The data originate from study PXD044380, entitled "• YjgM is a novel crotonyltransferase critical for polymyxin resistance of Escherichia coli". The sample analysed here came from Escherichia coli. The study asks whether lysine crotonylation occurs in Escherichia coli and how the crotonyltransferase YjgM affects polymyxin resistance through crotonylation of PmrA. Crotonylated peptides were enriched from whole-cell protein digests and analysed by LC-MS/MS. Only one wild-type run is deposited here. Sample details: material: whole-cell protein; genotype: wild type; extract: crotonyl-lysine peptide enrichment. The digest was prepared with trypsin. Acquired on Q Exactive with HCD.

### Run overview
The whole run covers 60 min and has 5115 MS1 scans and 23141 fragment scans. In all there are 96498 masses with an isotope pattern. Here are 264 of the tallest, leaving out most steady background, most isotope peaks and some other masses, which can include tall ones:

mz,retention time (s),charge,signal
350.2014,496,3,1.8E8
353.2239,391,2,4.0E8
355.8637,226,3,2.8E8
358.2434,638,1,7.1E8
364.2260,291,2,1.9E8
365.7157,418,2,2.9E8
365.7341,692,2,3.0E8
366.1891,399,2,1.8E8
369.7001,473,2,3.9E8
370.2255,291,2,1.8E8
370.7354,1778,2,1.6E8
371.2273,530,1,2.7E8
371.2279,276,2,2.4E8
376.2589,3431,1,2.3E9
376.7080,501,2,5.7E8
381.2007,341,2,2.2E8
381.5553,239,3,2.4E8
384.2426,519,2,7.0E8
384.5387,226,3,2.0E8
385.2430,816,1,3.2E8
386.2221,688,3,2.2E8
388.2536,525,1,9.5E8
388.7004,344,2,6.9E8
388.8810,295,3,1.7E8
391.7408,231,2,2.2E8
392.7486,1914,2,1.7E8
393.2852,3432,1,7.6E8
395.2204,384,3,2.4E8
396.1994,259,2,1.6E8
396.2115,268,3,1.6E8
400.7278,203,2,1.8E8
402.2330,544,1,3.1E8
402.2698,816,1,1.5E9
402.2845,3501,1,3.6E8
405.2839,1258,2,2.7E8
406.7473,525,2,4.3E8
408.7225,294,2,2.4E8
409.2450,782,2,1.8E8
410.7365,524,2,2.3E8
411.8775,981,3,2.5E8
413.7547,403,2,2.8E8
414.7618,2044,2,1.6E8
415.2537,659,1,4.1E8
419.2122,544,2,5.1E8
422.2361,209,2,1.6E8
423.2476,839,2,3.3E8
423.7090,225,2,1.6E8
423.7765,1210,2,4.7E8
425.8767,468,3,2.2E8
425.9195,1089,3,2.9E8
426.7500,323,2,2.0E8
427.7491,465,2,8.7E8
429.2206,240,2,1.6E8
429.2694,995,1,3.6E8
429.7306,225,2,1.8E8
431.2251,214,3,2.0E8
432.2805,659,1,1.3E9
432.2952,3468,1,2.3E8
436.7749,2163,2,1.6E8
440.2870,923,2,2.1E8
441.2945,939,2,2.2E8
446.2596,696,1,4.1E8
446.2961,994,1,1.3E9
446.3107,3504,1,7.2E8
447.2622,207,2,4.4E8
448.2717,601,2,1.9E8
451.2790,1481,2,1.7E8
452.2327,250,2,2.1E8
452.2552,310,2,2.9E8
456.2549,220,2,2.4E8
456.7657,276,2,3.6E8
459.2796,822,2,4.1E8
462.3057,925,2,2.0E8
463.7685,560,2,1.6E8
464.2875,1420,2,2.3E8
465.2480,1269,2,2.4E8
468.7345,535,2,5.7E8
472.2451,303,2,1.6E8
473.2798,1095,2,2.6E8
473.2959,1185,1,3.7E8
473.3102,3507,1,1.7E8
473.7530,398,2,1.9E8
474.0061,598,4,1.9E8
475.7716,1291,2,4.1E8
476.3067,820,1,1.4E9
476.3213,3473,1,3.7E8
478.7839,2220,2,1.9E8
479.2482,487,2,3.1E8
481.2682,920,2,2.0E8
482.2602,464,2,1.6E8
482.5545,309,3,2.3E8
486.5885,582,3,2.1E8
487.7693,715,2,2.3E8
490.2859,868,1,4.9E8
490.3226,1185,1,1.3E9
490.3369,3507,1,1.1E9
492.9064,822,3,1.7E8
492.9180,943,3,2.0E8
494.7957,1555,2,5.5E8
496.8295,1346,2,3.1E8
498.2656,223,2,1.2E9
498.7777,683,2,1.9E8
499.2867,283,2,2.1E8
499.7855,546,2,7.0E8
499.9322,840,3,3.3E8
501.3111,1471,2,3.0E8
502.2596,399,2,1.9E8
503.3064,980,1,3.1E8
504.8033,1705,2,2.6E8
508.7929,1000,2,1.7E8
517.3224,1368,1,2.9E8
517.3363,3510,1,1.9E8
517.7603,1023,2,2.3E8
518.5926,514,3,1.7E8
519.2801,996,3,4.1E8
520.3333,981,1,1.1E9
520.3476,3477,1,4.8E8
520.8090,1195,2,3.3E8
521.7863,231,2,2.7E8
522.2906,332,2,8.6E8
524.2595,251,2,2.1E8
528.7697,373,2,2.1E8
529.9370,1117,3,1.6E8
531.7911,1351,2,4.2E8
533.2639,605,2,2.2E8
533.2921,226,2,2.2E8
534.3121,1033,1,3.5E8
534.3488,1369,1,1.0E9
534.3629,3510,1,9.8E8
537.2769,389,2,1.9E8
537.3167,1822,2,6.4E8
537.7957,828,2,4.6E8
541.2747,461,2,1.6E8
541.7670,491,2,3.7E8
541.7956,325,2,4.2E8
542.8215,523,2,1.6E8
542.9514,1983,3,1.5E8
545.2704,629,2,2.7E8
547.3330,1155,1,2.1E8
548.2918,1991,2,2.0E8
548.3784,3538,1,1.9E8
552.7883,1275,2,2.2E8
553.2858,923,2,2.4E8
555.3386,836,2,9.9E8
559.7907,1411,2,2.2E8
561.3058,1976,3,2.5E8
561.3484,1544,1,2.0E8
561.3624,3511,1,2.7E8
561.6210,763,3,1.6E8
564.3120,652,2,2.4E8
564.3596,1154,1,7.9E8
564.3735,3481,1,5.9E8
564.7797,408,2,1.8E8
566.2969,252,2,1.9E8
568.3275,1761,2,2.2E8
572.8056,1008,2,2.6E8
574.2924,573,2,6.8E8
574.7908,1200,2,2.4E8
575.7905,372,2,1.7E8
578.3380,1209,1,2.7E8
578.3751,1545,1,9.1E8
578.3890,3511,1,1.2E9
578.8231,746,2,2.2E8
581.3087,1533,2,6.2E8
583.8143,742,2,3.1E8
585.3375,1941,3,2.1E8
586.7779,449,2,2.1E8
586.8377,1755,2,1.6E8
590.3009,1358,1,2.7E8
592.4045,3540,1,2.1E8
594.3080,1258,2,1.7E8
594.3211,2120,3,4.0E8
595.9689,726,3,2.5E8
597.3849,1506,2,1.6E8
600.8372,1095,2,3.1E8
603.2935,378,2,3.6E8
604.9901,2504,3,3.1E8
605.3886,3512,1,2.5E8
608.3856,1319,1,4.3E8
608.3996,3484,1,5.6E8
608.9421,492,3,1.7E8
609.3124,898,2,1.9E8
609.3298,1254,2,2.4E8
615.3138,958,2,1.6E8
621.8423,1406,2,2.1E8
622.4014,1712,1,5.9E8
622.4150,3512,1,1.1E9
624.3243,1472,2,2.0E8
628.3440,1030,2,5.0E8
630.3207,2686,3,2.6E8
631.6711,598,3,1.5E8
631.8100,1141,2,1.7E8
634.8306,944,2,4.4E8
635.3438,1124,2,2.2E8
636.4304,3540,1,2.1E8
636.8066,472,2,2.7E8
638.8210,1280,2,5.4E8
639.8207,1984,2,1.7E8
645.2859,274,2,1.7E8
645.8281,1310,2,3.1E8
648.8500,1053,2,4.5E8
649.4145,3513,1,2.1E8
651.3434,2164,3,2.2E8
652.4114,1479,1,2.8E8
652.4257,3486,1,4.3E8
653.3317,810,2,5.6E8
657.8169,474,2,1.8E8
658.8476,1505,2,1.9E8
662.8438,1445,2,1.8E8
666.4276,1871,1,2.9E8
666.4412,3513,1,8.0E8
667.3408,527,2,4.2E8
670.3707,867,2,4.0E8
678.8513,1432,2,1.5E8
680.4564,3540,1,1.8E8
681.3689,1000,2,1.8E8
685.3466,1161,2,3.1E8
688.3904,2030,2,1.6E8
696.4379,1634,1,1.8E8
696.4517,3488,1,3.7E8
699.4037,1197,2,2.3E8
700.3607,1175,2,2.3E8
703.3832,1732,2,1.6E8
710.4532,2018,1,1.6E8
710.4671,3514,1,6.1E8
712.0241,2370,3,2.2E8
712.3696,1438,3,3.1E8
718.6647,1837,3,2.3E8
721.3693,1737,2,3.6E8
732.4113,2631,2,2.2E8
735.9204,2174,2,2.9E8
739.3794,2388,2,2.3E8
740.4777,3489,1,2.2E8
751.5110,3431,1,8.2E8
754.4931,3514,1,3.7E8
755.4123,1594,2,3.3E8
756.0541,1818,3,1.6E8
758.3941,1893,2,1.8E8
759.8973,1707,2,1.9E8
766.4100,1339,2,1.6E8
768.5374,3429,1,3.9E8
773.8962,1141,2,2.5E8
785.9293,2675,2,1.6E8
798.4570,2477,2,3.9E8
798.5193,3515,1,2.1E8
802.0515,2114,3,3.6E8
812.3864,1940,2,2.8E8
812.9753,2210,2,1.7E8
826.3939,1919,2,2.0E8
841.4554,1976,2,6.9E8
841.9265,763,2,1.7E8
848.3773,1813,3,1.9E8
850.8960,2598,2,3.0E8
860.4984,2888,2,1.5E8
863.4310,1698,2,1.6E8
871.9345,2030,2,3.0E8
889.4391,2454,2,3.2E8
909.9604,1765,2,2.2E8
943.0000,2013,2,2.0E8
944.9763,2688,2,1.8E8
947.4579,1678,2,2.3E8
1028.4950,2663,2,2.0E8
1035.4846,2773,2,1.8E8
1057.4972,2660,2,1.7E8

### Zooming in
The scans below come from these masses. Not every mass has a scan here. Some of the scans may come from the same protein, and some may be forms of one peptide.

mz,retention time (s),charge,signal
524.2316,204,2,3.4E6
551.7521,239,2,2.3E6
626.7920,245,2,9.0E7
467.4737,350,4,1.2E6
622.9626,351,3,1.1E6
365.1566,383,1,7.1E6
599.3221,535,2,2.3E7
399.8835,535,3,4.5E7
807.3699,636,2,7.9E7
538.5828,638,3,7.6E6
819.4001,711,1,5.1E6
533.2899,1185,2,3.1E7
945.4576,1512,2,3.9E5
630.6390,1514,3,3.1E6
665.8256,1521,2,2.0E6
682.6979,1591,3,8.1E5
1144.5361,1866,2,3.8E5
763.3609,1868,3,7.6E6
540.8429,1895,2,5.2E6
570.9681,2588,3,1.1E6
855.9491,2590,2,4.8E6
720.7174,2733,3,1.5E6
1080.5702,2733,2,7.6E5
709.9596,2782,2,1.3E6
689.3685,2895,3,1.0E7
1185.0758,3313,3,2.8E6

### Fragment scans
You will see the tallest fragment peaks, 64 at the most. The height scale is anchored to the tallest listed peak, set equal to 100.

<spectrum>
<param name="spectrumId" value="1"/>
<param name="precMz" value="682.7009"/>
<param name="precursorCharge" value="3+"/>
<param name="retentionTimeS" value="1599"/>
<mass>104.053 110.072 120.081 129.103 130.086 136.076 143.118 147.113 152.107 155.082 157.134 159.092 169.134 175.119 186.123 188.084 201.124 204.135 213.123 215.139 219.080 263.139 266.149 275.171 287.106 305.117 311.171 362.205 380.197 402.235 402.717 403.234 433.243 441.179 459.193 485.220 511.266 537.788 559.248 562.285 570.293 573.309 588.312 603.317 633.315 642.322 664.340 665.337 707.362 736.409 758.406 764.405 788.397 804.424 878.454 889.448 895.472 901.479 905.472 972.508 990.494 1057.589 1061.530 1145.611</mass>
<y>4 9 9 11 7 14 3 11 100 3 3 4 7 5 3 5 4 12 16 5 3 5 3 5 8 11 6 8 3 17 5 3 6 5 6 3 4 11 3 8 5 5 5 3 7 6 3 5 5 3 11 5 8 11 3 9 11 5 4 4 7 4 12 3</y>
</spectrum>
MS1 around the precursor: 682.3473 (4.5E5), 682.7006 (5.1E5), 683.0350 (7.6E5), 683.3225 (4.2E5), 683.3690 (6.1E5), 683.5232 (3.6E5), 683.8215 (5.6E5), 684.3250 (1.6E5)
Matches: {"GARPEPGVNK[Crotonyl]AIAEWPTGK": "fairly high, 90%"}
From: Type I restriction enzyme EcoKI endonuclease subunit (hsdR, P08956)
Peak labels: [(129.103, "y1-H2O"), (130.086, "y1-NH3"), (147.113, "y1"), (159.092, "imm. W"), (186.123, "y2-H2O"), (204.135, "y2"), (402.235, "y4"), (511.266, "b5"), (537.788, "b10++"), (573.309, "b11++"), (588.312, "y5"), (665.337, "b7"), (736.409, "a8"), (764.405, "b8"), (788.397, "y7"), (878.454, "b9"), (901.479, "y8"), (972.508, "y9"), (1145.611, "b11")]

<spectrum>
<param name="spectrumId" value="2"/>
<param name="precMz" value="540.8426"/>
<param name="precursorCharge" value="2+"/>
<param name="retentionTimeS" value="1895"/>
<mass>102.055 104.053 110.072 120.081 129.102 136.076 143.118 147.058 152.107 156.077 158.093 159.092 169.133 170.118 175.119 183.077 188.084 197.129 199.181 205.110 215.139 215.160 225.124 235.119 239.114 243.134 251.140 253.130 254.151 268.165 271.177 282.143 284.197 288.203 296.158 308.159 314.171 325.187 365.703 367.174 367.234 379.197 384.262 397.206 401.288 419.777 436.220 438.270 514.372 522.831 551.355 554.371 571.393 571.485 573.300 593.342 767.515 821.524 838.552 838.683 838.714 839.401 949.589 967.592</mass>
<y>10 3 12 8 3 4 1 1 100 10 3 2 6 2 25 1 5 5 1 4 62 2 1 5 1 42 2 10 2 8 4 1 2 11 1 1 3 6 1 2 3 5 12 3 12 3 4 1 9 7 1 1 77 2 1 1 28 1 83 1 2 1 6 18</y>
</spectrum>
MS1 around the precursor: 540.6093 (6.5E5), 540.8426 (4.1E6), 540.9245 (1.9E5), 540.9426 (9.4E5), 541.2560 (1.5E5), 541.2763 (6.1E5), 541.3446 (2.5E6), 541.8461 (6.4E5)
Matches: {"LEAK[Crotonyl]GLLLR": "high, 99%"}
From: Pyruvate dehydrogenase complex repressor (pdhR, P0ACM1)
Peak labels: [(102.055, "imm. E"), (158.093, "y1-NH3"), (175.119, "y1"), (215.139, "a2"), (225.124, "b2-H2O"), (243.134, "b2"), (254.151, "int(K[Crotonyl]G)"), (268.165, "int(AK[Crotonyl])"), (271.177, "y2-NH3"), (284.197, "int(GLL)"), (288.203, "y2"), (296.158, "b3-H2O"), (314.171, "b3"), (325.187, "int(AK[Crotonyl]G)"), (367.234, "int(K[Crotonyl]GL)"), (379.197, "int(EAK[Crotonyl]-H2O)"), (384.262, "y6++"), (397.206, "int(EAK[Crotonyl])"), (401.288, "y3"), (419.777, "y7++"), (438.270, "int(AK[Crotonyl]GL)"), (514.372, "y4"), (554.371, "y5-NH3"), (571.393, "y5"), (767.515, "y6"), (821.524, "y7-NH3"), (838.552, "y7"), (949.589, "y8-H2O"), (967.592, "y8")]

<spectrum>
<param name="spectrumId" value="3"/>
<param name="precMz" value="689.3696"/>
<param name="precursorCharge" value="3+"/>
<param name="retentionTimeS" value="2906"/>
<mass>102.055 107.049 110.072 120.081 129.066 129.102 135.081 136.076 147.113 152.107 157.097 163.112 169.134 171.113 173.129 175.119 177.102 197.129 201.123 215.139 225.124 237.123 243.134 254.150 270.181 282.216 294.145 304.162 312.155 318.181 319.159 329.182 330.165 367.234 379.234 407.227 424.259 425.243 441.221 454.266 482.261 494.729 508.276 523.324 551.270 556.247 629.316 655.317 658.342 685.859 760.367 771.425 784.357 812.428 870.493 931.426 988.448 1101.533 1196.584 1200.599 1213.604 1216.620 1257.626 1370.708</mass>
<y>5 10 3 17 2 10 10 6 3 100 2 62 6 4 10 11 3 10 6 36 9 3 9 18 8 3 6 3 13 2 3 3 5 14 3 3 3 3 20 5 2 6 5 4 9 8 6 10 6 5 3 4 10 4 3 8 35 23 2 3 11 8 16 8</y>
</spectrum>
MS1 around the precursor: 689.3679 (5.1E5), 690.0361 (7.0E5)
Matches: {"ELSLGK[Crotonyl]LGVLGFEVDHER": "high, 99%"}
From: Acetate kinase (ackA, P0A6A5)
Peak labels: [(102.055, "a1"), (110.072, "imm. H"), (120.081, "imm. F"), (129.102, "int(GV-CO)"), (157.097, "int(GV)"), (171.113, "int(LG)"), (173.129, "int(LS-CO)"), (175.119, "y1"), (201.123, "int(LS)"), (215.139, "a2"), (225.124, "b2-H2O"), (243.134, "b2"), (254.150, "int(GK[Crotonyl])"), (270.181, "int(LGV)"), (304.162, "y2"), (312.155, "b3-H2O"), (318.181, "int(LGF)"), (319.159, "y5-H2O++"), (330.165, "b3"), (367.234, "int(LGK[Crotonyl])"), (424.259, "int(GK[Crotonyl]LG)"), (425.243, "b4-H2O"), (441.221, "y3"), (454.266, "int(SLGK[Crotonyl])"), (482.261, "b5-H2O"), (494.729, "y8++"), (551.270, "y9++"), (556.247, "y4"), (629.316, "y11++"), (655.317, "y5"), (685.859, "y12++"), (784.357, "y6"), (812.428, "y14++"), (931.426, "y7"), (988.448, "y8"), (1101.533, "y9"), (1200.599, "y10"), (1257.626, "y11"), (1370.708, "y12")]

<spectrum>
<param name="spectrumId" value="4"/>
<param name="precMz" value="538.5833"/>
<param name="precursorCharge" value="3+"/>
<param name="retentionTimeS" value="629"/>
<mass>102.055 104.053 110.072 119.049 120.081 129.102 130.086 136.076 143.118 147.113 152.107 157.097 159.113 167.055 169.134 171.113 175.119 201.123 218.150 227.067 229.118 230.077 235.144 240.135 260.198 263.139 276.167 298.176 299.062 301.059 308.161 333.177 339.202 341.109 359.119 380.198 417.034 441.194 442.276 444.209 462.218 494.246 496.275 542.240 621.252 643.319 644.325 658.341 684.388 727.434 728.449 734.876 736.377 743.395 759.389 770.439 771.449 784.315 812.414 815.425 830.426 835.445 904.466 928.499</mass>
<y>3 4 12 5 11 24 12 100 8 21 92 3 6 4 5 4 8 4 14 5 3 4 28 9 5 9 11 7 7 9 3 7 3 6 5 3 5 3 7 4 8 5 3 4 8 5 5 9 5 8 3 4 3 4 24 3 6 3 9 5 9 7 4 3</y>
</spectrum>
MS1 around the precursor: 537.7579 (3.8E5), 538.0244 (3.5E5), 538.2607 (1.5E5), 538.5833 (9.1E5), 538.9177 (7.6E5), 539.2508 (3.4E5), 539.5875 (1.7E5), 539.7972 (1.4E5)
Matches: {"YVEDNYATK[Crotonyl]EDAK": "high, 99%"}
From: Acetate kinase (ackA, P0A6A5)
Peak labels: [(102.055, "imm. E"), (129.102, "y1-H2O"), (130.086, "y1-NH3"), (136.076, "imm. Y"), (147.113, "y1"), (201.123, "y2-NH3"), (218.150, "y2"), (229.118, "int(VE)"), (230.077, "int(DN)"), (235.144, "a2"), (263.139, "b2"), (298.176, "int(TK[Crotonyl])"), (333.177, "y3"), (341.109, "int(EDN-H2O)"), (359.119, "int(EDN)"), (380.198, "y6++"), (444.209, "y4-H2O"), (462.218, "y4"), (621.252, "b5"), (658.341, "y5"), (759.389, "y6"), (784.315, "b6"), (812.414, "y7-H2O"), (830.426, "y7")]

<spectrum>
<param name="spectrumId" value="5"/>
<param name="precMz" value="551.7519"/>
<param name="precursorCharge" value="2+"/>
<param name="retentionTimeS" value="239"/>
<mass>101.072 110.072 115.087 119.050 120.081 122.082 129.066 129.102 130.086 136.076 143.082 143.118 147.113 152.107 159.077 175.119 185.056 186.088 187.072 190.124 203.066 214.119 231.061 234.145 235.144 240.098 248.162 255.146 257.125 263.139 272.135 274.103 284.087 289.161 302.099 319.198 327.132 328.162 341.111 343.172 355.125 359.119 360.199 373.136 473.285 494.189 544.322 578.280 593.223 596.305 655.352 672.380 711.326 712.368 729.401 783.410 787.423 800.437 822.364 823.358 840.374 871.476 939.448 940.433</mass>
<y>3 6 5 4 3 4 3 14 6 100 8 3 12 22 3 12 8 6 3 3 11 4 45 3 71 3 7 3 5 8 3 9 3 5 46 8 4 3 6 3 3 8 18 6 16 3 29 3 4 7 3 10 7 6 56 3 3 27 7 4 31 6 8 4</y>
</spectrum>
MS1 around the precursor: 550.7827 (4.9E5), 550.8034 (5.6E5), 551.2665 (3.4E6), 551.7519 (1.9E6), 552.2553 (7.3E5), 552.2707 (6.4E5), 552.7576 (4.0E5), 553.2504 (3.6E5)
Matches: {"YVEDNYATK": "fairly high, 90%"}
From: Acetate kinase (ackA, P0A6A5)
Peak labels: [(129.102, "y1-H2O"), (130.086, "y1-NH3"), (136.076, "imm. Y"), (147.113, "y1"), (235.144, "a2"), (248.162, "y2"), (263.139, "b2"), (319.198, "y3"), (341.111, "int(EDN-H2O)"), (359.119, "int(EDN)"), (596.305, "y5"), (711.326, "y6"), (822.364, "y7-H2O"), (840.374, "y7"), (939.448, "y8")]
Likely interfering peptide: DDAAGQAIANR [z=2] - y1 175.119, b2 231.061, y2 289.161, b3 302.099, y3 360.199, b4 373.136, y4 473.285, y5 544.322, y6 672.380, y7 729.401, y8 800.437, y9 871.476

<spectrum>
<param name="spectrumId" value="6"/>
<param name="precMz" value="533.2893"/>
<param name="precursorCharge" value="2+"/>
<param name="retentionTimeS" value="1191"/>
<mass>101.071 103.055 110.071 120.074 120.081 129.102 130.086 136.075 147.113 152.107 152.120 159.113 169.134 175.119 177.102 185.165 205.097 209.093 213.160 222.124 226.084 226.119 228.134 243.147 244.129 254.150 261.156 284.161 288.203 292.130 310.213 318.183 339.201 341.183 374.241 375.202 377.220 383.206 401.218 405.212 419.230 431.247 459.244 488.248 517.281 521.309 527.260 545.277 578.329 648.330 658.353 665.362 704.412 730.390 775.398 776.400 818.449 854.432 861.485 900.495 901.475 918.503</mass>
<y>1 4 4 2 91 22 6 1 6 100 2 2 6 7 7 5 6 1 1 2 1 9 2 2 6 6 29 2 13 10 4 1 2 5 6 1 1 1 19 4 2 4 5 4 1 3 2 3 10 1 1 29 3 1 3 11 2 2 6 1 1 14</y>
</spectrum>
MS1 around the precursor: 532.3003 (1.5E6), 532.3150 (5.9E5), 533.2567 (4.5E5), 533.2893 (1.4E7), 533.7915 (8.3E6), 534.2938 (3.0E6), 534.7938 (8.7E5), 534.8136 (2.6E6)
Matches: {"FGK[Crotonyl]SGFINK": "high, 99%"}
From: Acetate kinase (ackA, P0A6A5)
Peak labels: [(120.081, "imm. F"), (129.102, "y1-H2O"), (130.086, "y1-NH3"), (147.113, "y1"), (177.102, "a2"), (205.097, "b2"), (228.134, "int(IN)"), (243.147, "y2-H2O"), (244.129, "y2-NH3"), (254.150, "int(GK[Crotonyl])"), (261.156, "y2"), (284.161, "int(K[Crotonyl]S)"), (292.130, "int(SGF)"), (318.183, "int(GFI)"), (341.183, "int(GK[Crotonyl]S)"), (374.241, "y3"), (375.202, "int(FIN)"), (383.206, "b3-H2O"), (401.218, "b3"), (405.212, "int(SGFI)"), (431.247, "y7++"), (488.248, "b4"), (517.281, "a5"), (521.309, "y4"), (527.260, "b5-H2O"), (545.277, "b5"), (578.329, "y5"), (648.330, "y6-NH3"), (665.362, "y6"), (861.485, "y7"), (900.495, "y8-H2O"), (901.475, "y8-NH3"), (918.503, "y8")]

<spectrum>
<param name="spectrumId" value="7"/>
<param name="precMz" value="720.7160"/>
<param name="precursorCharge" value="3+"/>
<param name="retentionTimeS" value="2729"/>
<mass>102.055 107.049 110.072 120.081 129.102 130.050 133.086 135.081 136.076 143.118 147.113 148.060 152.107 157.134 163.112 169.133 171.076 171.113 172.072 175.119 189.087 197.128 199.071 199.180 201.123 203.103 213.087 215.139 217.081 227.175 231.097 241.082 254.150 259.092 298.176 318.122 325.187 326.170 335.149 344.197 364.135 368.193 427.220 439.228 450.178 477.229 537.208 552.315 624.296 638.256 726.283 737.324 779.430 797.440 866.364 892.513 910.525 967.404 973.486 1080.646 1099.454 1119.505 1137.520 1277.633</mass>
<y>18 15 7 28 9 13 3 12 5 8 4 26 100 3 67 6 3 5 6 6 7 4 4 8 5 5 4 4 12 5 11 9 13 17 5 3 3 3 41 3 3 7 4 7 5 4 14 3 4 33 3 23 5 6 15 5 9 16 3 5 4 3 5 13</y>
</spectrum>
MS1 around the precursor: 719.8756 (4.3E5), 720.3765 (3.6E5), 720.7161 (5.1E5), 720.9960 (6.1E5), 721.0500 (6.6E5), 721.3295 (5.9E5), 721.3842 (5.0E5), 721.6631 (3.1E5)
Matches: {"LLTK[Crotonyl]ESGLLGLTEVTSDC[Carbamidomethyl]R": "fairly high, 90%"}
From: Acetate kinase (ackA, P0A6A5)
Peak labels: [(102.055, "imm. E"), (175.119, "y1"), (199.180, "a2"), (217.081, "y3-NH3++"), (227.175, "b2"), (318.122, "y2-NH3"), (335.149, "y2"), (427.220, "int(TK[Crotonyl]E)"), (450.178, "y3"), (537.208, "y4"), (638.256, "y5"), (737.324, "y6"), (779.430, "b7-H2O"), (797.440, "b7"), (866.364, "y7"), (892.513, "b8-H2O"), (910.525, "b8"), (1119.505, "y10-H2O"), (1137.520, "y10")]

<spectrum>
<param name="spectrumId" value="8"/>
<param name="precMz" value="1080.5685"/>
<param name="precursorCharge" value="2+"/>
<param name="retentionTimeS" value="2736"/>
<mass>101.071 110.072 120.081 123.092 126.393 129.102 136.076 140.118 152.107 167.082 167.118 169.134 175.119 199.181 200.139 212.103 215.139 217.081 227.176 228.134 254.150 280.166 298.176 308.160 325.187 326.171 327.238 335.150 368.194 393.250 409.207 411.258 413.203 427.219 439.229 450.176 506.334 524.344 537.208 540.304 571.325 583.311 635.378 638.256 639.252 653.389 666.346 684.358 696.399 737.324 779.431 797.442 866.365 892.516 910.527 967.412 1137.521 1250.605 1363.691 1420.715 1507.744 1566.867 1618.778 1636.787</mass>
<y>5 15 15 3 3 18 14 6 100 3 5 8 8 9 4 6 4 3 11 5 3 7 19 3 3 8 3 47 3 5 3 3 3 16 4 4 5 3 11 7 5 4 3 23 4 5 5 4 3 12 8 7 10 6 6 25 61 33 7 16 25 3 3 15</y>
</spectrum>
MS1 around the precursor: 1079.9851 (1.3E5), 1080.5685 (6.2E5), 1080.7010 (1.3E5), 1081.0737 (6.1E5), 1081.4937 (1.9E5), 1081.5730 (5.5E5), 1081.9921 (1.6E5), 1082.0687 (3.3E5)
The same neutral mass as scan 7, in a different charge state and at about the same time. Shared peaks include scan 7's y1, y2, y3, y4, y5, y6, y7 and y10.
Matches: {"LLTK[Crotonyl]ESGLLGLTEVTSDC[Carbamidomethyl]R": "high, 99%"}
From: Acetate kinase (ackA, P0A6A5)
Peak labels: [(175.119, "y1"), (199.181, "a2"), (215.139, "int(LT)"), (217.081, "int(ES)"), (227.176, "b2"), (280.166, "int(TK[Crotonyl]-H2O)"), (298.176, "int(TK[Crotonyl])"), (308.160, "int(K[Crotonyl]E-H2O)"), (326.171, "int(K[Crotonyl]E)"), (335.150, "y2"), (393.250, "int(LTK[Crotonyl]-H2O)"), (409.207, "int(TK[Crotonyl]E-H2O)"), (411.258, "int(LTK[Crotonyl])"), (413.203, "int(K[Crotonyl]ES)"), (427.219, "int(TK[Crotonyl]E)"), (450.176, "y3"), (506.334, "b4-H2O"), (524.344, "b4"), (537.208, "y4"), (540.304, "int(LTK[Crotonyl]E)"), (635.378, "b5-H2O"), (638.256, "y5"), (653.389, "b5"), (737.324, "y6"), (779.431, "b7-H2O"), (797.442, "b7"), (866.365, "y7"), (892.516, "b8-H2O"), (910.527, "b8"), (967.412, "y8"), (1137.521, "y10"), (1250.605, "y11"), (1363.691, "y12"), (1420.715, "y13"), (1507.744, "y14"), (1618.778, "y15-H2O"), (1636.787, "y15")]

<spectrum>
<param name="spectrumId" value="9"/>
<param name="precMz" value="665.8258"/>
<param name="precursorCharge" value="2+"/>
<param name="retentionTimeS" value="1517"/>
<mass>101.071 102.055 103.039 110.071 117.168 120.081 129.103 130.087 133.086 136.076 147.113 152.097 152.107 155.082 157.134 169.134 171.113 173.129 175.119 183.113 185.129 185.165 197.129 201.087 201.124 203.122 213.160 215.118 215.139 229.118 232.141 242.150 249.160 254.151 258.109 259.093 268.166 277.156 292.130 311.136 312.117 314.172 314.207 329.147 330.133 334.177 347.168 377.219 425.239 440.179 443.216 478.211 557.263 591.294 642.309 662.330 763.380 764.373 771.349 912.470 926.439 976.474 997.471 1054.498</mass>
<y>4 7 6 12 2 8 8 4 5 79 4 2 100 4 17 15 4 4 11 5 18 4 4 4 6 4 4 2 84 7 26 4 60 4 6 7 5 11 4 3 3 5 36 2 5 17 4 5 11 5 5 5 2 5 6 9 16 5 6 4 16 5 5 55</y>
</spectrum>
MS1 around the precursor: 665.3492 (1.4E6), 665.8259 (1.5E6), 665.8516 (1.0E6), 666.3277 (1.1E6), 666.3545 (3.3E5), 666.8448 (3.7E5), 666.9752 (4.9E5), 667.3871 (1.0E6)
Matches: {"YIGAYTALMDGR": "high, 99%"}
From: Acetate kinase (ackA, P0A6A5)
Peak labels: [(136.076, "imm. Y"), (157.134, "int(AL-CO)"), (171.113, "int(IG)"), (175.119, "y1"), (185.129, "int(AL)"), (232.141, "y2"), (242.150, "int(IGA)"), (249.160, "a2"), (277.156, "b2"), (292.130, "int(GAY)"), (334.177, "b3"), (347.168, "y3"), (478.211, "y4"), (591.294, "y5"), (662.330, "y6"), (763.380, "y7"), (926.439, "y8"), (997.471, "y9"), (1054.498, "y10")]

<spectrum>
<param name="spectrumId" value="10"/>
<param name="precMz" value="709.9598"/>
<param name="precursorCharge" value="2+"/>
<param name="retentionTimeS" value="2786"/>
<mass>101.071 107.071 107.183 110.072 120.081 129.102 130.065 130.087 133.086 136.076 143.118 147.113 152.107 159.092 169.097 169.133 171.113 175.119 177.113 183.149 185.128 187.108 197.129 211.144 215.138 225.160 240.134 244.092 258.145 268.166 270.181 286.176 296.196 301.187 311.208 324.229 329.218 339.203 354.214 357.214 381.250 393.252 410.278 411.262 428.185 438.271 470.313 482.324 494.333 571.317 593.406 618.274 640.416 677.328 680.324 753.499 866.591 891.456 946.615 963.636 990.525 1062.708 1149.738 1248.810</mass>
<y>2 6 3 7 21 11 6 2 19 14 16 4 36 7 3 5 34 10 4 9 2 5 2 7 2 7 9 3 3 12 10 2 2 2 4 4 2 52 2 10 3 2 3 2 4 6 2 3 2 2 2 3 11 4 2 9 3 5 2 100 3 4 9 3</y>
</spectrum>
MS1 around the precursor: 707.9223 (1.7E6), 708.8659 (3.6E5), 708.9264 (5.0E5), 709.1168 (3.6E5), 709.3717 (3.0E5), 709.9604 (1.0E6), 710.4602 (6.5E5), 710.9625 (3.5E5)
Matches: {"AVVSVPIIGIVK[Crotonyl]R": "high, 99%"}
From: Putative N-acetylmannosamine-6-phosphate 2-epimerase (nanE, Q8X9G9)
Peak labels: [(143.118, "a2"), (169.097, "int(VS-H2O)"), (169.133, "int(VP-CO)"), (171.113, "b2"), (175.119, "y1"), (183.149, "int(PI-CO)"), (187.108, "int(VS)"), (197.129, "int(VP)"), (211.144, "int(PI)"), (268.166, "int(VVS-H2O)"), (270.181, "b3"), (286.176, "int(VVS)"), (296.196, "int(VK[Crotonyl])"), (324.229, "int(PII)"), (329.218, "a4"), (339.203, "b4-H2O"), (354.214, "y2-NH3"), (357.214, "b4"), (381.250, "int(PIIG)"), (438.271, "b5-H2O"), (470.313, "y3"), (482.324, "y8++"), (494.333, "int(PIIGI)"), (593.406, "int(PIIGIV)"), (640.416, "y5"), (753.499, "y6"), (866.591, "y7"), (946.615, "y8-NH3"), (963.636, "y8"), (1062.708, "y9"), (1149.738, "y10"), (1248.810, "y11")]

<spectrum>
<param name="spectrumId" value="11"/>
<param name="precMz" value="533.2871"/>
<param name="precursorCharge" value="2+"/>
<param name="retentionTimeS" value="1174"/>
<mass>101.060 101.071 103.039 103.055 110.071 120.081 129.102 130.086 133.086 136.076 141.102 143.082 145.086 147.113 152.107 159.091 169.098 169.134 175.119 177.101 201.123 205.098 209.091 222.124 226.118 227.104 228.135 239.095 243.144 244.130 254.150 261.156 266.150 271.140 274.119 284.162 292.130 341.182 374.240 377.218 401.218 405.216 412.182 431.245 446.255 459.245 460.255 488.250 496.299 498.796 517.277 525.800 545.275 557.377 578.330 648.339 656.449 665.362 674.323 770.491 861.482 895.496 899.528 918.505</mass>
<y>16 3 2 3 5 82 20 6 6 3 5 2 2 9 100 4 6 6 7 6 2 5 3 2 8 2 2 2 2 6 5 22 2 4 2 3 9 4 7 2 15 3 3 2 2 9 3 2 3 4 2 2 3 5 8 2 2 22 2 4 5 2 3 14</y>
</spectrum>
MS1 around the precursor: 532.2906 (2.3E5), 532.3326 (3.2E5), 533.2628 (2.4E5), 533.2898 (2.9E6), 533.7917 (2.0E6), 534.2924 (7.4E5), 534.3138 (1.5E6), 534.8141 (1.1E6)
The same precursor as scan 6 and at about the same time. Shared peaks include that scan's y1, y2, y3, y5, y6, y7, y7++ and y8.
Matches: {"FGK[Crotonyl]SGFINK": "fairly high, 90%"}
From: Acetate kinase (ackA, P0A6A5)
Peak labels: [(120.081, "imm. F"), (129.102, "y1-H2O"), (130.086, "y1-NH3"), (147.113, "y1"), (177.101, "a2"), (205.098, "b2"), (228.135, "int(IN)"), (243.144, "y2-H2O"), (244.130, "y2-NH3"), (254.150, "int(GK[Crotonyl])"), (261.156, "y2"), (266.150, "int(K[Crotonyl]S-H2O)"), (274.119, "int(SGF-H2O)"), (284.162, "int(K[Crotonyl]S)"), (292.130, "int(SGF)"), (341.182, "int(GK[Crotonyl]S)"), (374.240, "y3"), (401.218, "b3"), (405.216, "int(SGFI)"), (431.245, "y7++"), (460.255, "a4"), (488.250, "b4"), (517.277, "a5"), (545.275, "b5"), (578.330, "y5"), (648.339, "y6-NH3"), (665.362, "y6"), (674.323, "b6-H2O"), (861.482, "y7"), (918.505, "y8")]

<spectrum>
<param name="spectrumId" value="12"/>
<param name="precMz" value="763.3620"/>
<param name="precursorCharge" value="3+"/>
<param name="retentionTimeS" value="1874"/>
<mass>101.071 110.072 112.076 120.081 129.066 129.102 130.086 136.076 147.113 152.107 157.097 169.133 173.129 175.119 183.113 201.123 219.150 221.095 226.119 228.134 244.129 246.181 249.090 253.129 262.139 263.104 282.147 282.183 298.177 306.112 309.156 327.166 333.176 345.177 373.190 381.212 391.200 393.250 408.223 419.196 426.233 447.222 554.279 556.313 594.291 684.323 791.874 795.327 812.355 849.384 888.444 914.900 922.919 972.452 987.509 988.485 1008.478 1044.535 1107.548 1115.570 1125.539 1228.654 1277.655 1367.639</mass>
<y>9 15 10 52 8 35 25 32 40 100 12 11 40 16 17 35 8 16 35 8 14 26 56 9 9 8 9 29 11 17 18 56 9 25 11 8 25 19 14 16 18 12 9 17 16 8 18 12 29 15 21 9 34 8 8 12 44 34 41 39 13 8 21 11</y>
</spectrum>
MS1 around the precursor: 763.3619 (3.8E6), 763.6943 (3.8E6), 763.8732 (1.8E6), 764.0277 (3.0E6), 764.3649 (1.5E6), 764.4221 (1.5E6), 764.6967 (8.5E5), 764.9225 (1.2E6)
Matches: {"GSVTVFDSQGNAHDMSVYFVK": "high, 99%"}
From: Flagellar hook protein FlgE (flgE, P75937)
Peak labels: [(101.071, "imm. Q"), (110.072, "imm. H"), (120.081, "imm. F"), (129.102, "y1-H2O"), (130.086, "y1-NH3"), (136.076, "imm. Y"), (147.113, "y1"), (226.119, "b3-H2O"), (244.129, "b3"), (246.181, "y2"), (327.166, "b4-H2O"), (345.177, "b4"), (393.250, "y3"), (426.233, "b5-H2O"), (556.313, "y4"), (684.323, "y12++"), (791.874, "y14++"), (849.384, "y15++"), (922.919, "y16++"), (972.452, "y17++"), (988.485, "y8"), (1125.539, "y9"), (1367.639, "y12")]

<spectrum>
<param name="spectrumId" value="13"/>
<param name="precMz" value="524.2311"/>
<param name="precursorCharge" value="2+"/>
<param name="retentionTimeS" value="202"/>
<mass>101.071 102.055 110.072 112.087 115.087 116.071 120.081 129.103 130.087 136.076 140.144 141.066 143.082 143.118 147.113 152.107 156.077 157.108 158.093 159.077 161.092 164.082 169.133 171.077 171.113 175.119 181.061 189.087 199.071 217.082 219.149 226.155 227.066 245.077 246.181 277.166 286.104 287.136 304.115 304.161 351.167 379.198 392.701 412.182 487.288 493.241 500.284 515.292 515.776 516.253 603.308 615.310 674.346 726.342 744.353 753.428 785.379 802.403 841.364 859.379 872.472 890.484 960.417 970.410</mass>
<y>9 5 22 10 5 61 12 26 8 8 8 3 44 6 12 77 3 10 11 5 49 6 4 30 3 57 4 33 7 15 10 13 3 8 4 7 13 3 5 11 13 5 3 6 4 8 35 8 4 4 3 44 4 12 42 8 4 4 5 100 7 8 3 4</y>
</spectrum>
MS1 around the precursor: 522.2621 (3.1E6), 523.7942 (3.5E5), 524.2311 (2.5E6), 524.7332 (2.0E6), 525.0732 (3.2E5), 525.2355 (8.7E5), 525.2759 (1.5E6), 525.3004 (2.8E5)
Matches: {"STDEDK[Crotonyl]ER": "high, 99%"}
From: Pyruvate dehydrogenase complex repressor (pdhR, P0ACM1)
Peak labels: [(102.055, "imm. E"), (112.087, "imm. R-NH3"), (157.108, "y1-H2O"), (158.093, "y1-NH3"), (161.092, "a2"), (171.077, "b2-H2O"), (175.119, "y1"), (189.087, "b2"), (199.071, "int(TD-H2O)"), (217.082, "int(TD)"), (227.066, "int(DE-H2O)"), (245.077, "int(DE)"), (286.104, "b3-H2O"), (287.136, "y2-NH3"), (304.115, "b3"), (304.161, "y2"), (500.284, "y3"), (615.310, "y4"), (726.342, "y5-H2O"), (744.353, "y5"), (841.364, "y6-H2O"), (859.379, "y6")]

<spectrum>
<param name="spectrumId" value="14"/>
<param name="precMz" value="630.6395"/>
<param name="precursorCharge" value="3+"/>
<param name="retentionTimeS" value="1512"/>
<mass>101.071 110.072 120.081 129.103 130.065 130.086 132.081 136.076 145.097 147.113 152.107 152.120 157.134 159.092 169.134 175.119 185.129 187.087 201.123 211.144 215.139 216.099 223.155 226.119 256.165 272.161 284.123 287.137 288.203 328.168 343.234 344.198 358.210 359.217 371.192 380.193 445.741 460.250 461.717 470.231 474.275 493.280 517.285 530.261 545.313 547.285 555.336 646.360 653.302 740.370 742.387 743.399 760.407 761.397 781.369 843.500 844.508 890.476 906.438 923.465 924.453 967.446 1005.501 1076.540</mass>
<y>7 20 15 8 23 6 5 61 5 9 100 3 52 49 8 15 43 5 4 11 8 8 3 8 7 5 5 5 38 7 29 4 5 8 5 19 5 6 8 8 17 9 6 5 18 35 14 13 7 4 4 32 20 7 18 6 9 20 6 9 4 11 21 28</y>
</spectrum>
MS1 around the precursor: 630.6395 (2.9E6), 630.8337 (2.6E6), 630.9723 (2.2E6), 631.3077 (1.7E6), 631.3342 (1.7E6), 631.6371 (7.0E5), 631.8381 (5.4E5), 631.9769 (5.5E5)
Matches: {"LEHIC[Carbamidomethyl]QWYNTAMK[Crotonyl]K": "high, 99%"}
From: Putative N-acetylmannosamine-6-phosphate 2-epimerase (nanE, Q8X9G9)
Peak labels: [(101.071, "imm. Q"), (110.072, "imm. H"), (129.103, "y1-H2O"), (130.086, "y1-NH3"), (136.076, "imm. Y"), (147.113, "y1"), (159.092, "imm. W"), (215.139, "a2"), (287.137, "int(NTA)"), (343.234, "y2"), (380.193, "b3"), (474.275, "y3"), (493.280, "b4"), (545.313, "y4"), (646.360, "y5"), (653.302, "b5"), (742.387, "y6-H2O"), (760.407, "y6"), (781.369, "b6"), (906.438, "y7-NH3"), (923.465, "y7"), (967.446, "b7")]

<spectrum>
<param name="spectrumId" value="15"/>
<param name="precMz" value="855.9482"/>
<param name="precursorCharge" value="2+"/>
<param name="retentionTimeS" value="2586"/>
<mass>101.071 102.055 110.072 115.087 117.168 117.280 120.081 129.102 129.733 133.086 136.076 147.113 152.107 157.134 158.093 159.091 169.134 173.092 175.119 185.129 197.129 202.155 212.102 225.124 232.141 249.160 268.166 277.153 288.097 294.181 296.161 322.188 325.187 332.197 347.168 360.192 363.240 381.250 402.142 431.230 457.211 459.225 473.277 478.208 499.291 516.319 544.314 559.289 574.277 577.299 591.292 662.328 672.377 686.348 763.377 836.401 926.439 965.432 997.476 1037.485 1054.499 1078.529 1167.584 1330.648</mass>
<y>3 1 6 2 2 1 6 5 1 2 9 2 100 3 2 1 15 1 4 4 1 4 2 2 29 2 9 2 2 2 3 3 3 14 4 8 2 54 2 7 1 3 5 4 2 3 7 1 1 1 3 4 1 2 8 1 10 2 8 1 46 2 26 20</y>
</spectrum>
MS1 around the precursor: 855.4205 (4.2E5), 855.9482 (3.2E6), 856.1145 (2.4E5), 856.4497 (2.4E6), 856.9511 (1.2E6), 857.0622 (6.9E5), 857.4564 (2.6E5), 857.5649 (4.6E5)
Relative to scan 9, the neutral mass is about 380.24 Da heavier. Shared peaks include scan 9's y3, y4, y5, y6, y7, y8, y9 and y10.
Matches: {"LAK[Crotonyl]YIGAYTALMDGR": "high, 99%"}
From: Acetate kinase (ackA, P0A6A5)
Peak labels: [(136.076, "imm. Y"), (157.134, "a2"), (158.093, "y1-NH3"), (173.092, "int(TA)"), (175.119, "y1"), (185.129, "b2"), (232.141, "y2"), (249.160, "int(YI-CO)"), (268.166, "int(AK[Crotonyl])"), (277.153, "int(YI)"), (332.197, "int(K[Crotonyl]Y-CO)"), (347.168, "y3"), (360.192, "int(K[Crotonyl]Y)"), (363.240, "b3-H2O"), (381.250, "b3"), (431.230, "int(AK[Crotonyl]Y)"), (473.277, "int(K[Crotonyl]YI)"), (478.208, "y4"), (516.319, "a4"), (544.314, "b4"), (591.292, "y5"), (662.328, "y6"), (763.377, "y7"), (926.439, "y8"), (997.476, "y9"), (1054.499, "y10"), (1167.584, "y11"), (1330.648, "y12")]

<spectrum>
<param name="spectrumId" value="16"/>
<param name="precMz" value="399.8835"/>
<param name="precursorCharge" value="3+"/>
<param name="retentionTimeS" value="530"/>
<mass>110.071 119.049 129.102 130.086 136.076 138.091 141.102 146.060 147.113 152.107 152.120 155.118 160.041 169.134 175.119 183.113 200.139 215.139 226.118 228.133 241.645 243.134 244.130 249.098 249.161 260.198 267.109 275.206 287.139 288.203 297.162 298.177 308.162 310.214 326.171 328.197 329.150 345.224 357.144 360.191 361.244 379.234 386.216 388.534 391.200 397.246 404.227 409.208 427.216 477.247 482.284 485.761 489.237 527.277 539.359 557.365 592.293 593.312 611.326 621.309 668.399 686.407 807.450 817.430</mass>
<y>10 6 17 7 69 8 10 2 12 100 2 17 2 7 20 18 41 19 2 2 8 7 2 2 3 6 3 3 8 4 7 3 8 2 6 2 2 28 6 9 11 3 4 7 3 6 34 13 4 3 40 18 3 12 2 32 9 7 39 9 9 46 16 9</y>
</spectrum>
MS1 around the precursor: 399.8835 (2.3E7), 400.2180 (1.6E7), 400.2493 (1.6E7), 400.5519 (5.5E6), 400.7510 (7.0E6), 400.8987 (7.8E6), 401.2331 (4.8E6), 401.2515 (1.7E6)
Matches: {"NLYK[Crotonyl]EHGIR": "fairly high, 90%"}
From: Acetate kinase (ackA, P0A6A5)
Peak labels: [(110.071, "imm. H"), (136.076, "imm. Y"), (175.119, "y1"), (200.139, "a2"), (228.133, "b2"), (241.645, "y4++"), (249.098, "int(EH-H2O)"), (267.109, "int(EH)"), (288.203, "y2"), (297.162, "y5-H2O++"), (298.177, "int(K[Crotonyl]E-CO)"), (308.162, "int(K[Crotonyl]E-H2O)"), (326.171, "int(K[Crotonyl]E)"), (328.197, "y3-NH3"), (345.224, "y3"), (360.191, "int(YK[Crotonyl])"), (391.200, "b3"), (404.227, "y6++"), (427.216, "b6++"), (477.247, "y7-NH3++"), (482.284, "y4"), (485.761, "y7++"), (489.237, "int(YK[Crotonyl]E)"), (593.312, "y5-H2O"), (611.326, "y5"), (807.450, "y6")]

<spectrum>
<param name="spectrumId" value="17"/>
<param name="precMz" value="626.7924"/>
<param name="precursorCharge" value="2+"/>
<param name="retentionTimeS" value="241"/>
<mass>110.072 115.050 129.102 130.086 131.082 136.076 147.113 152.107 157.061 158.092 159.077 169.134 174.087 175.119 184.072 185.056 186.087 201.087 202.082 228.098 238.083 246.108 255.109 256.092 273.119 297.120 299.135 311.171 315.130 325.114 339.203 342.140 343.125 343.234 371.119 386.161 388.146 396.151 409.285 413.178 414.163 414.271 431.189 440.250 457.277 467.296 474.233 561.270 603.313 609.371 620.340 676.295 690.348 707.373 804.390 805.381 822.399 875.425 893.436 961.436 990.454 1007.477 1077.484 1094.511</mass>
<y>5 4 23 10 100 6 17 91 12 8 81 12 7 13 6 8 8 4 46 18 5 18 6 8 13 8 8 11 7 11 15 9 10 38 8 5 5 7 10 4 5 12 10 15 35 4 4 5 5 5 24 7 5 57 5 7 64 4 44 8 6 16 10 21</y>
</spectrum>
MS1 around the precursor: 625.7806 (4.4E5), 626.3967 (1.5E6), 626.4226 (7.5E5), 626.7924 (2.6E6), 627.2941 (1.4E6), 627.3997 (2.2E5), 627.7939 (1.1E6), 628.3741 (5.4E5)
Matches: {"SASNADSYNK[Crotonyl]K": "fairly high, 90%"}
From: Flagellar hook protein FlgE (flgE, P75937)
Peak labels: [(129.102, "y1-H2O"), (130.086, "y1-NH3"), (131.082, "a2"), (136.076, "imm. Y"), (147.113, "y1"), (158.092, "int(NA-CO)"), (159.077, "b2"), (174.087, "int(SN-CO)"), (184.072, "int(SN-H2O)"), (186.087, "int(NA)"), (202.082, "int(SN)"), (228.098, "b3-H2O"), (246.108, "b3"), (255.109, "int(ASN-H2O)"), (273.119, "int(ASN)"), (311.171, "int(NK[Crotonyl])"), (342.140, "b4-H2O"), (343.125, "b4-NH3"), (343.234, "y2"), (388.146, "int(SNAD)"), (413.178, "b5-H2O"), (414.163, "b5-NH3"), (431.189, "b5"), (440.250, "y3-NH3"), (457.277, "y3"), (474.233, "int(YNK[Crotonyl])"), (561.270, "int(SYNK[Crotonyl])"), (603.313, "y4-NH3"), (620.340, "y4"), (690.348, "y5-NH3"), (707.373, "y5"), (804.390, "y6-H2O"), (822.399, "y6"), (875.425, "y7-H2O"), (893.436, "y7"), (990.454, "y8-NH3"), (1007.477, "y8"), (1077.484, "y9-NH3"), (1094.511, "y9")]

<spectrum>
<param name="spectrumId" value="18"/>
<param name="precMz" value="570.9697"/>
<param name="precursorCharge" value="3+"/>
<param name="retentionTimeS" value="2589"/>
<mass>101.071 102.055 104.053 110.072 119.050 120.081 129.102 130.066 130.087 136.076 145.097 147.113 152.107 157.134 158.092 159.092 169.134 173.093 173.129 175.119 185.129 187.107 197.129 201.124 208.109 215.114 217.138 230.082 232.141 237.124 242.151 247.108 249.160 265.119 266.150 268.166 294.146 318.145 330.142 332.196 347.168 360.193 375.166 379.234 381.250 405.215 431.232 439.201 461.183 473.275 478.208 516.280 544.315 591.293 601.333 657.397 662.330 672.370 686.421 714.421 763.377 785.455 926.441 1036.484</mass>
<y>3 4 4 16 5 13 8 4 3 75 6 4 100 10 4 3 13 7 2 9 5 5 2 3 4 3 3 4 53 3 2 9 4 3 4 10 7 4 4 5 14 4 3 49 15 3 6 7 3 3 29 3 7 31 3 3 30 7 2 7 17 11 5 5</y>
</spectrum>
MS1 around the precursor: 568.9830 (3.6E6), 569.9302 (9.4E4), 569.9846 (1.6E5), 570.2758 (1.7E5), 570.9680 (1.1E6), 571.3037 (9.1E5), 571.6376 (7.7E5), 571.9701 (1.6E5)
The same neutral mass as scan 15, at another charge and at about the same time. Recurring here: scan 15's y1, y2, y3, y4, y5, y6, y7 and y8.
Matches: {"LAK[Crotonyl]YIGAYTALMDGR": "high, 99%"}
From: Acetate kinase (ackA, P0A6A5)
Peak labels: [(104.053, "imm. M"), (136.076, "imm. Y"), (145.097, "int(TA-CO)"), (157.134, "a2"), (158.092, "y1-NH3"), (173.093, "int(TA)"), (175.119, "y1"), (185.129, "b2"), (215.114, "y2-NH3"), (232.141, "y2"), (237.124, "int(YT-CO)"), (242.151, "int(IGA)"), (247.108, "int(YT-H2O)"), (265.119, "int(YT)"), (268.166, "int(AK[Crotonyl])"), (330.142, "y3-NH3"), (332.196, "int(K[Crotonyl]Y-CO)"), (347.168, "y3"), (360.193, "int(K[Crotonyl]Y)"), (381.250, "b3"), (405.215, "int(YIGA)"), (431.232, "int(AK[Crotonyl]Y)"), (461.183, "y4-NH3"), (473.275, "int(K[Crotonyl]YI)"), (478.208, "y4"), (516.280, "b9-H2O++"), (544.315, "b4"), (591.293, "y5"), (657.397, "b5"), (662.330, "y6"), (686.421, "a6"), (714.421, "b6"), (763.377, "y7"), (785.455, "b7"), (926.441, "y8"), (1036.484, "y10-H2O")]

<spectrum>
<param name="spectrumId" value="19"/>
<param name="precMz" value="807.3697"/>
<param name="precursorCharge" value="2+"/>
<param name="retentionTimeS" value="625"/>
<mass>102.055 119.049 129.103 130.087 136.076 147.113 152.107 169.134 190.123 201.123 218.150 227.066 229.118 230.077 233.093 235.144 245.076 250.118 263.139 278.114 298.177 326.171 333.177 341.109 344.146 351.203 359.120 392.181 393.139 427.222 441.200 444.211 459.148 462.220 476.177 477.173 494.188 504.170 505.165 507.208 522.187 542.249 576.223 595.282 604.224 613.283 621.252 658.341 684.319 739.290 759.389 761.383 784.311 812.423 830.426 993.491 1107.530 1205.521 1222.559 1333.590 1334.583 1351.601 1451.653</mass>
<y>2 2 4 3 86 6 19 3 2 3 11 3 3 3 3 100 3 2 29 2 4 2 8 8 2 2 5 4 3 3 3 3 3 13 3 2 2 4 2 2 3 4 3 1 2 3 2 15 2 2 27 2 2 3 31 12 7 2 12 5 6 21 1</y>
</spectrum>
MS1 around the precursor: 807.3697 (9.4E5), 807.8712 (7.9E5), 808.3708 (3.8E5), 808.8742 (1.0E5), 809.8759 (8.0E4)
The same neutral mass as scan 4, at another charge and at about the same time. Shared peaks include that scan's b6, y1, y2, y3, y4, y5, y6 and y7.
Matches: {"YVEDNYATK[Crotonyl]EDAK": "high, 99%"}
From: Acetate kinase (ackA, P0A6A5)
Peak labels: [(102.055, "imm. E"), (129.103, "y1-H2O"), (130.087, "y1-NH3"), (136.076, "imm. Y"), (147.113, "y1"), (201.123, "y2-NH3"), (218.150, "y2"), (227.066, "int(ED-H2O)"), (229.118, "int(VE)"), (230.077, "int(DN)"), (235.144, "a2"), (245.076, "int(ED)"), (250.118, "int(NY-CO)"), (263.139, "b2"), (278.114, "int(NY)"), (298.177, "int(TK[Crotonyl])"), (326.171, "int(K[Crotonyl]E)"), (333.177, "y3"), (341.109, "int(EDN-H2O)"), (344.146, "int(VED)"), (359.120, "int(EDN)"), (392.181, "b3"), (393.139, "int(DNY)"), (427.222, "int(TK[Crotonyl]E)"), (441.200, "int(K[Crotonyl]ED)"), (444.211, "y4-H2O"), (462.220, "y4"), (507.208, "b4"), (522.187, "int(EDNY)"), (542.249, "int(TK[Crotonyl]ED)"), (604.224, "b5-NH3"), (621.252, "b5"), (658.341, "y5"), (759.389, "y6"), (784.311, "b6"), (812.423, "y7-H2O"), (830.426, "y7"), (993.491, "y8"), (1107.530, "y9"), (1222.559, "y10"), (1333.590, "y11-H2O"), (1334.583, "y11-NH3"), (1351.601, "y11")]

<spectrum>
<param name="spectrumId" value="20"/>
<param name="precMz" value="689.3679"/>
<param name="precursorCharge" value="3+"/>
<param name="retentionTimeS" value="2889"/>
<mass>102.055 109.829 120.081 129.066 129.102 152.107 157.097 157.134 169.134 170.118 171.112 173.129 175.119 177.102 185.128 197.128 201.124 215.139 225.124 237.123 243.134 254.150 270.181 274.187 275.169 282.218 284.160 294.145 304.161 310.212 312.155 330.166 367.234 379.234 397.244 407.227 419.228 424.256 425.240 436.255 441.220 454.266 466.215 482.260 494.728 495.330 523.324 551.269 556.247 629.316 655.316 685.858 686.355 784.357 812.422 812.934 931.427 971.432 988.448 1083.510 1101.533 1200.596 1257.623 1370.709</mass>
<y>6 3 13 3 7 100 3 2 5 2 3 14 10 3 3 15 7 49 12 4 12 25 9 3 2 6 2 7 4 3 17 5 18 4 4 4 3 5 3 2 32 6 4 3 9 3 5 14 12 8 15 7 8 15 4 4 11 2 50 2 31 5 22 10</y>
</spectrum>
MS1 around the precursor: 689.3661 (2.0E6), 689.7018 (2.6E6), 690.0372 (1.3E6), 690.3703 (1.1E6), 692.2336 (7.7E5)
The same precursor as scan 3 and at about the same time. Shared peaks include scan 3's y9, y9++, y10, y11, y11++, y12, y12++ and y14++.
Matches: {"ELSLGK[Crotonyl]LGVLGFEVDHER": "high, 99%"}
From: Acetate kinase (ackA, P0A6A5)
Peak labels: [(102.055, "a1"), (120.081, "imm. F"), (129.102, "int(GV-CO)"), (157.097, "int(GV)"), (171.112, "int(LG)"), (173.129, "int(LS-CO)"), (175.119, "y1"), (201.124, "int(LS)"), (215.139, "a2"), (225.124, "b2-H2O"), (243.134, "b2"), (254.150, "int(GK[Crotonyl])"), (270.181, "int(LGV)"), (282.218, "int(K[Crotonyl]L-CO)"), (304.161, "y2"), (310.212, "int(K[Crotonyl]L)"), (312.155, "b3-H2O"), (330.166, "b3"), (367.234, "int(LGK[Crotonyl])"), (424.256, "int(GK[Crotonyl]LG)"), (425.240, "b4-H2O"), (441.220, "y3"), (454.266, "int(SLGK[Crotonyl])"), (466.215, "y7++"), (482.260, "b5-H2O"), (494.728, "y8++"), (551.269, "y9++"), (556.247, "y4"), (629.316, "y11++"), (655.316, "y5"), (685.858, "y12++"), (686.355, "y12++ iso1"), (784.357, "y6"), (812.422, "y14++"), (931.427, "y7"), (988.448, "y8"), (1101.533, "y9"), (1200.596, "y10"), (1257.623, "y11"), (1370.709, "y12")]

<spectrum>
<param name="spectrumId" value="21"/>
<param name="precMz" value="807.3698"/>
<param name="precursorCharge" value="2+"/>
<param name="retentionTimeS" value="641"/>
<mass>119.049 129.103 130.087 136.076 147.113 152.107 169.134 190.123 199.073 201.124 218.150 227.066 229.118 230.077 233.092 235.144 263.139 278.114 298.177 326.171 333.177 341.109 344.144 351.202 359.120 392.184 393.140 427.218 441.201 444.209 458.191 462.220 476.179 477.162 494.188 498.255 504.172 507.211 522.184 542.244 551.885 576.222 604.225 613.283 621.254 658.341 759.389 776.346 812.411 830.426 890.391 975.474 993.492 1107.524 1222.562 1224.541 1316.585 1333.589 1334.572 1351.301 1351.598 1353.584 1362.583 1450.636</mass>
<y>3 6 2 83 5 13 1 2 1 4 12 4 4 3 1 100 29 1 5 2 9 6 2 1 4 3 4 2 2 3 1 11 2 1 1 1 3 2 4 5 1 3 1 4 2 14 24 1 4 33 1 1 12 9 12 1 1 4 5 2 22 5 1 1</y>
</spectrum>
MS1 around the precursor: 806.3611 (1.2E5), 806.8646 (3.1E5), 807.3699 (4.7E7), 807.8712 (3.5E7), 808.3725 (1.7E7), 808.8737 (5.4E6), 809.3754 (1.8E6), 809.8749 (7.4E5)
The same precursor as scan 19 and at about the same time. Shared peaks include scan 19's y4, y5, y6, y7, y8, y9, y10 and y11.
Matches: {"YVEDNYATK[Crotonyl]EDAK": "high, 99%"}
From: Acetate kinase (ackA, P0A6A5)
Peak labels: [(129.103, "y1-H2O"), (130.087, "y1-NH3"), (136.076, "imm. Y"), (147.113, "y1"), (201.124, "y2-NH3"), (218.150, "y2"), (229.118, "int(VE)"), (230.077, "int(DN)"), (235.144, "a2"), (263.139, "b2"), (278.114, "int(NY)"), (298.177, "int(TK[Crotonyl])"), (326.171, "int(K[Crotonyl]E)"), (333.177, "y3"), (341.109, "int(EDN-H2O)"), (344.144, "int(VED)"), (359.120, "int(EDN)"), (392.184, "b3"), (393.140, "int(DNY)"), (427.218, "int(TK[Crotonyl]E)"), (441.201, "int(K[Crotonyl]ED)"), (444.209, "y4-H2O"), (458.191, "int(VEDN)"), (462.220, "y4"), (498.255, "int(ATK[Crotonyl]E)"), (507.211, "b4"), (522.184, "int(EDNY)"), (542.244, "int(TK[Crotonyl]ED)"), (604.225, "b5-NH3"), (621.254, "b5"), (658.341, "y5"), (759.389, "y6"), (812.411, "y7-H2O"), (830.426, "y7"), (975.474, "y8-H2O"), (993.492, "y8"), (1107.524, "y9"), (1222.562, "y10"), (1333.589, "y11-H2O"), (1334.572, "y11-NH3"), (1351.598, "y11")]

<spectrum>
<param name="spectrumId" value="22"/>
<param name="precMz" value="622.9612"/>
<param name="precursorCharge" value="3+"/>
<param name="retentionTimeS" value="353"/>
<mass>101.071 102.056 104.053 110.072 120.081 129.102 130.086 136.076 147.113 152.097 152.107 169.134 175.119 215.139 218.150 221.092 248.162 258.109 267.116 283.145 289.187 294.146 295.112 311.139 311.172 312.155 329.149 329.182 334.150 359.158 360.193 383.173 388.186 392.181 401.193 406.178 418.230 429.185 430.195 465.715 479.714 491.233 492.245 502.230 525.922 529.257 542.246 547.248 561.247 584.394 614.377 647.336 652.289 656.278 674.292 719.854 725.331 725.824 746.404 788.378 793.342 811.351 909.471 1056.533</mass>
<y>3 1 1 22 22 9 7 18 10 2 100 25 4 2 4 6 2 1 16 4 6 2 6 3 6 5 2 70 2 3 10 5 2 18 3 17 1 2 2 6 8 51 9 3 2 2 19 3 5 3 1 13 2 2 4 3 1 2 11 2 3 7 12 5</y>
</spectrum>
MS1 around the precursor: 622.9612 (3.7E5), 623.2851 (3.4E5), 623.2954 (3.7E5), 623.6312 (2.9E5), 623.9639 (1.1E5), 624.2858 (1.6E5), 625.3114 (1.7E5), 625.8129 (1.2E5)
Matches: {"YGAHGTSHFYVTQEAAK": "high, 99%"}
From: Acetate kinase (ackA, P0A6A5)
Peak labels: [(101.071, "imm. Q"), (102.056, "imm. E"), (110.072, "imm. H"), (120.081, "imm. F"), (129.102, "y1-H2O"), (130.086, "y1-NH3"), (136.076, "imm. Y"), (147.113, "y1"), (218.150, "y2"), (221.092, "b2"), (289.187, "y3"), (311.172, "int(VTQ-H2O)"), (329.149, "int(QEA)"), (329.182, "int(VTQ)"), (359.158, "int(TQE)"), (401.193, "a4"), (406.178, "b8++"), (418.230, "y4"), (429.185, "b4"), (430.195, "int(TQEA)"), (479.714, "b9++"), (492.245, "int(YVTQ)"), (525.922, "y14+++"), (529.257, "y5-NH3"), (561.247, "b10++"), (647.336, "y6"), (652.289, "b12-H2O++"), (656.278, "b7-H2O"), (674.292, "b7"), (719.854, "y13++"), (725.331, "b13++"), (746.404, "y7"), (788.378, "y14++"), (793.342, "b8-H2O"), (811.351, "b8"), (909.471, "y8"), (1056.533, "y9")]

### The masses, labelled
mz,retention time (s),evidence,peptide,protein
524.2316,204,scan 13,STDEDK[Crotonyl]ER,pdhR
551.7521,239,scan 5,YVEDNYATK,ackA
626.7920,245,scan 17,SASNADSYNK[Crotonyl]K,flgE
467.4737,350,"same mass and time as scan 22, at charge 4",YGAHGTSHFYVTQEAAK,ackA
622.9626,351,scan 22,YGAHGTSHFYVTQEAAK,ackA
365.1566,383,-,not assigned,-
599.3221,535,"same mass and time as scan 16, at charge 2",NLYK[Crotonyl]EHGIR,ackA
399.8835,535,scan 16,NLYK[Crotonyl]EHGIR,ackA
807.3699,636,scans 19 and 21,YVEDNYATK[Crotonyl]EDAK,ackA
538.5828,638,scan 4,YVEDNYATK[Crotonyl]EDAK,ackA
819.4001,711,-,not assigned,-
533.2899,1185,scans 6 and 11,FGK[Crotonyl]SGFINK,ackA
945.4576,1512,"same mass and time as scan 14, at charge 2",LEHIC[Carbamidomethyl]QWYNTAMK[Crotonyl]K,nanE
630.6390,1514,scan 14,LEHIC[Carbamidomethyl]QWYNTAMK[Crotonyl]K,nanE
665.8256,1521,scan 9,YIGAYTALMDGR,ackA
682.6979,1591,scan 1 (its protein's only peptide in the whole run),GARPEPGVNK[Crotonyl]AIAEWPTGK,hsdR (rests on one peptide)
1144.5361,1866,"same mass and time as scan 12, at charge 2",GSVTVFDSQGNAHDMSVYFVK,flgE
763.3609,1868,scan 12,GSVTVFDSQGNAHDMSVYFVK,flgE
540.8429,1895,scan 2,LEAK[Crotonyl]GLLLR,pdhR
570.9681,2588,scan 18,LAK[Crotonyl]YIGAYTALMDGR,ackA
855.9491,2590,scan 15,LAK[Crotonyl]YIGAYTALMDGR,ackA
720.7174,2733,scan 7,LLTK[Crotonyl]ESGLLGLTEVTSDC[Carbamidomethyl]R,ackA
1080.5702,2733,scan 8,LLTK[Crotonyl]ESGLLGLTEVTSDC[Carbamidomethyl]R,ackA
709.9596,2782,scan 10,AVVSVPIIGIVK[Crotonyl]R,nanE
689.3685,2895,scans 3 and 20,ELSLGK[Crotonyl]LGVLGFEVDHER,ackA
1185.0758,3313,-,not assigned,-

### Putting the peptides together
- Scans 2 and 13: 2 peptides of Pyruvate dehydrogenase complex repressor (pdhR, P0ACM1). These scans cover residues 58-66 and 119-126 of its 254 residues.
- Scans 3, 4, 5, 6, 7, 8, 9, 11, 15, 16, 18, 19, 20, 21 and 22: 9 peptides of Acetate kinase (ackA, P0A6A5). These scans cover residues 169-177, 179-195, 269-300, 310-324, 343-360 and 366-374 of its 400 residues.
- Scans 10 and 14: 2 peptides of Putative N-acetylmannosamine-6-phosphate 2-epimerase (nanE, Q8X9G9). These scans cover residues 63-75 and 213-226 of its 229 residues.
- Scans 12 and 17: 2 peptides of Flagellar hook protein FlgE (flgE, P75937). These scans cover residues 171-202 of its 402 residues.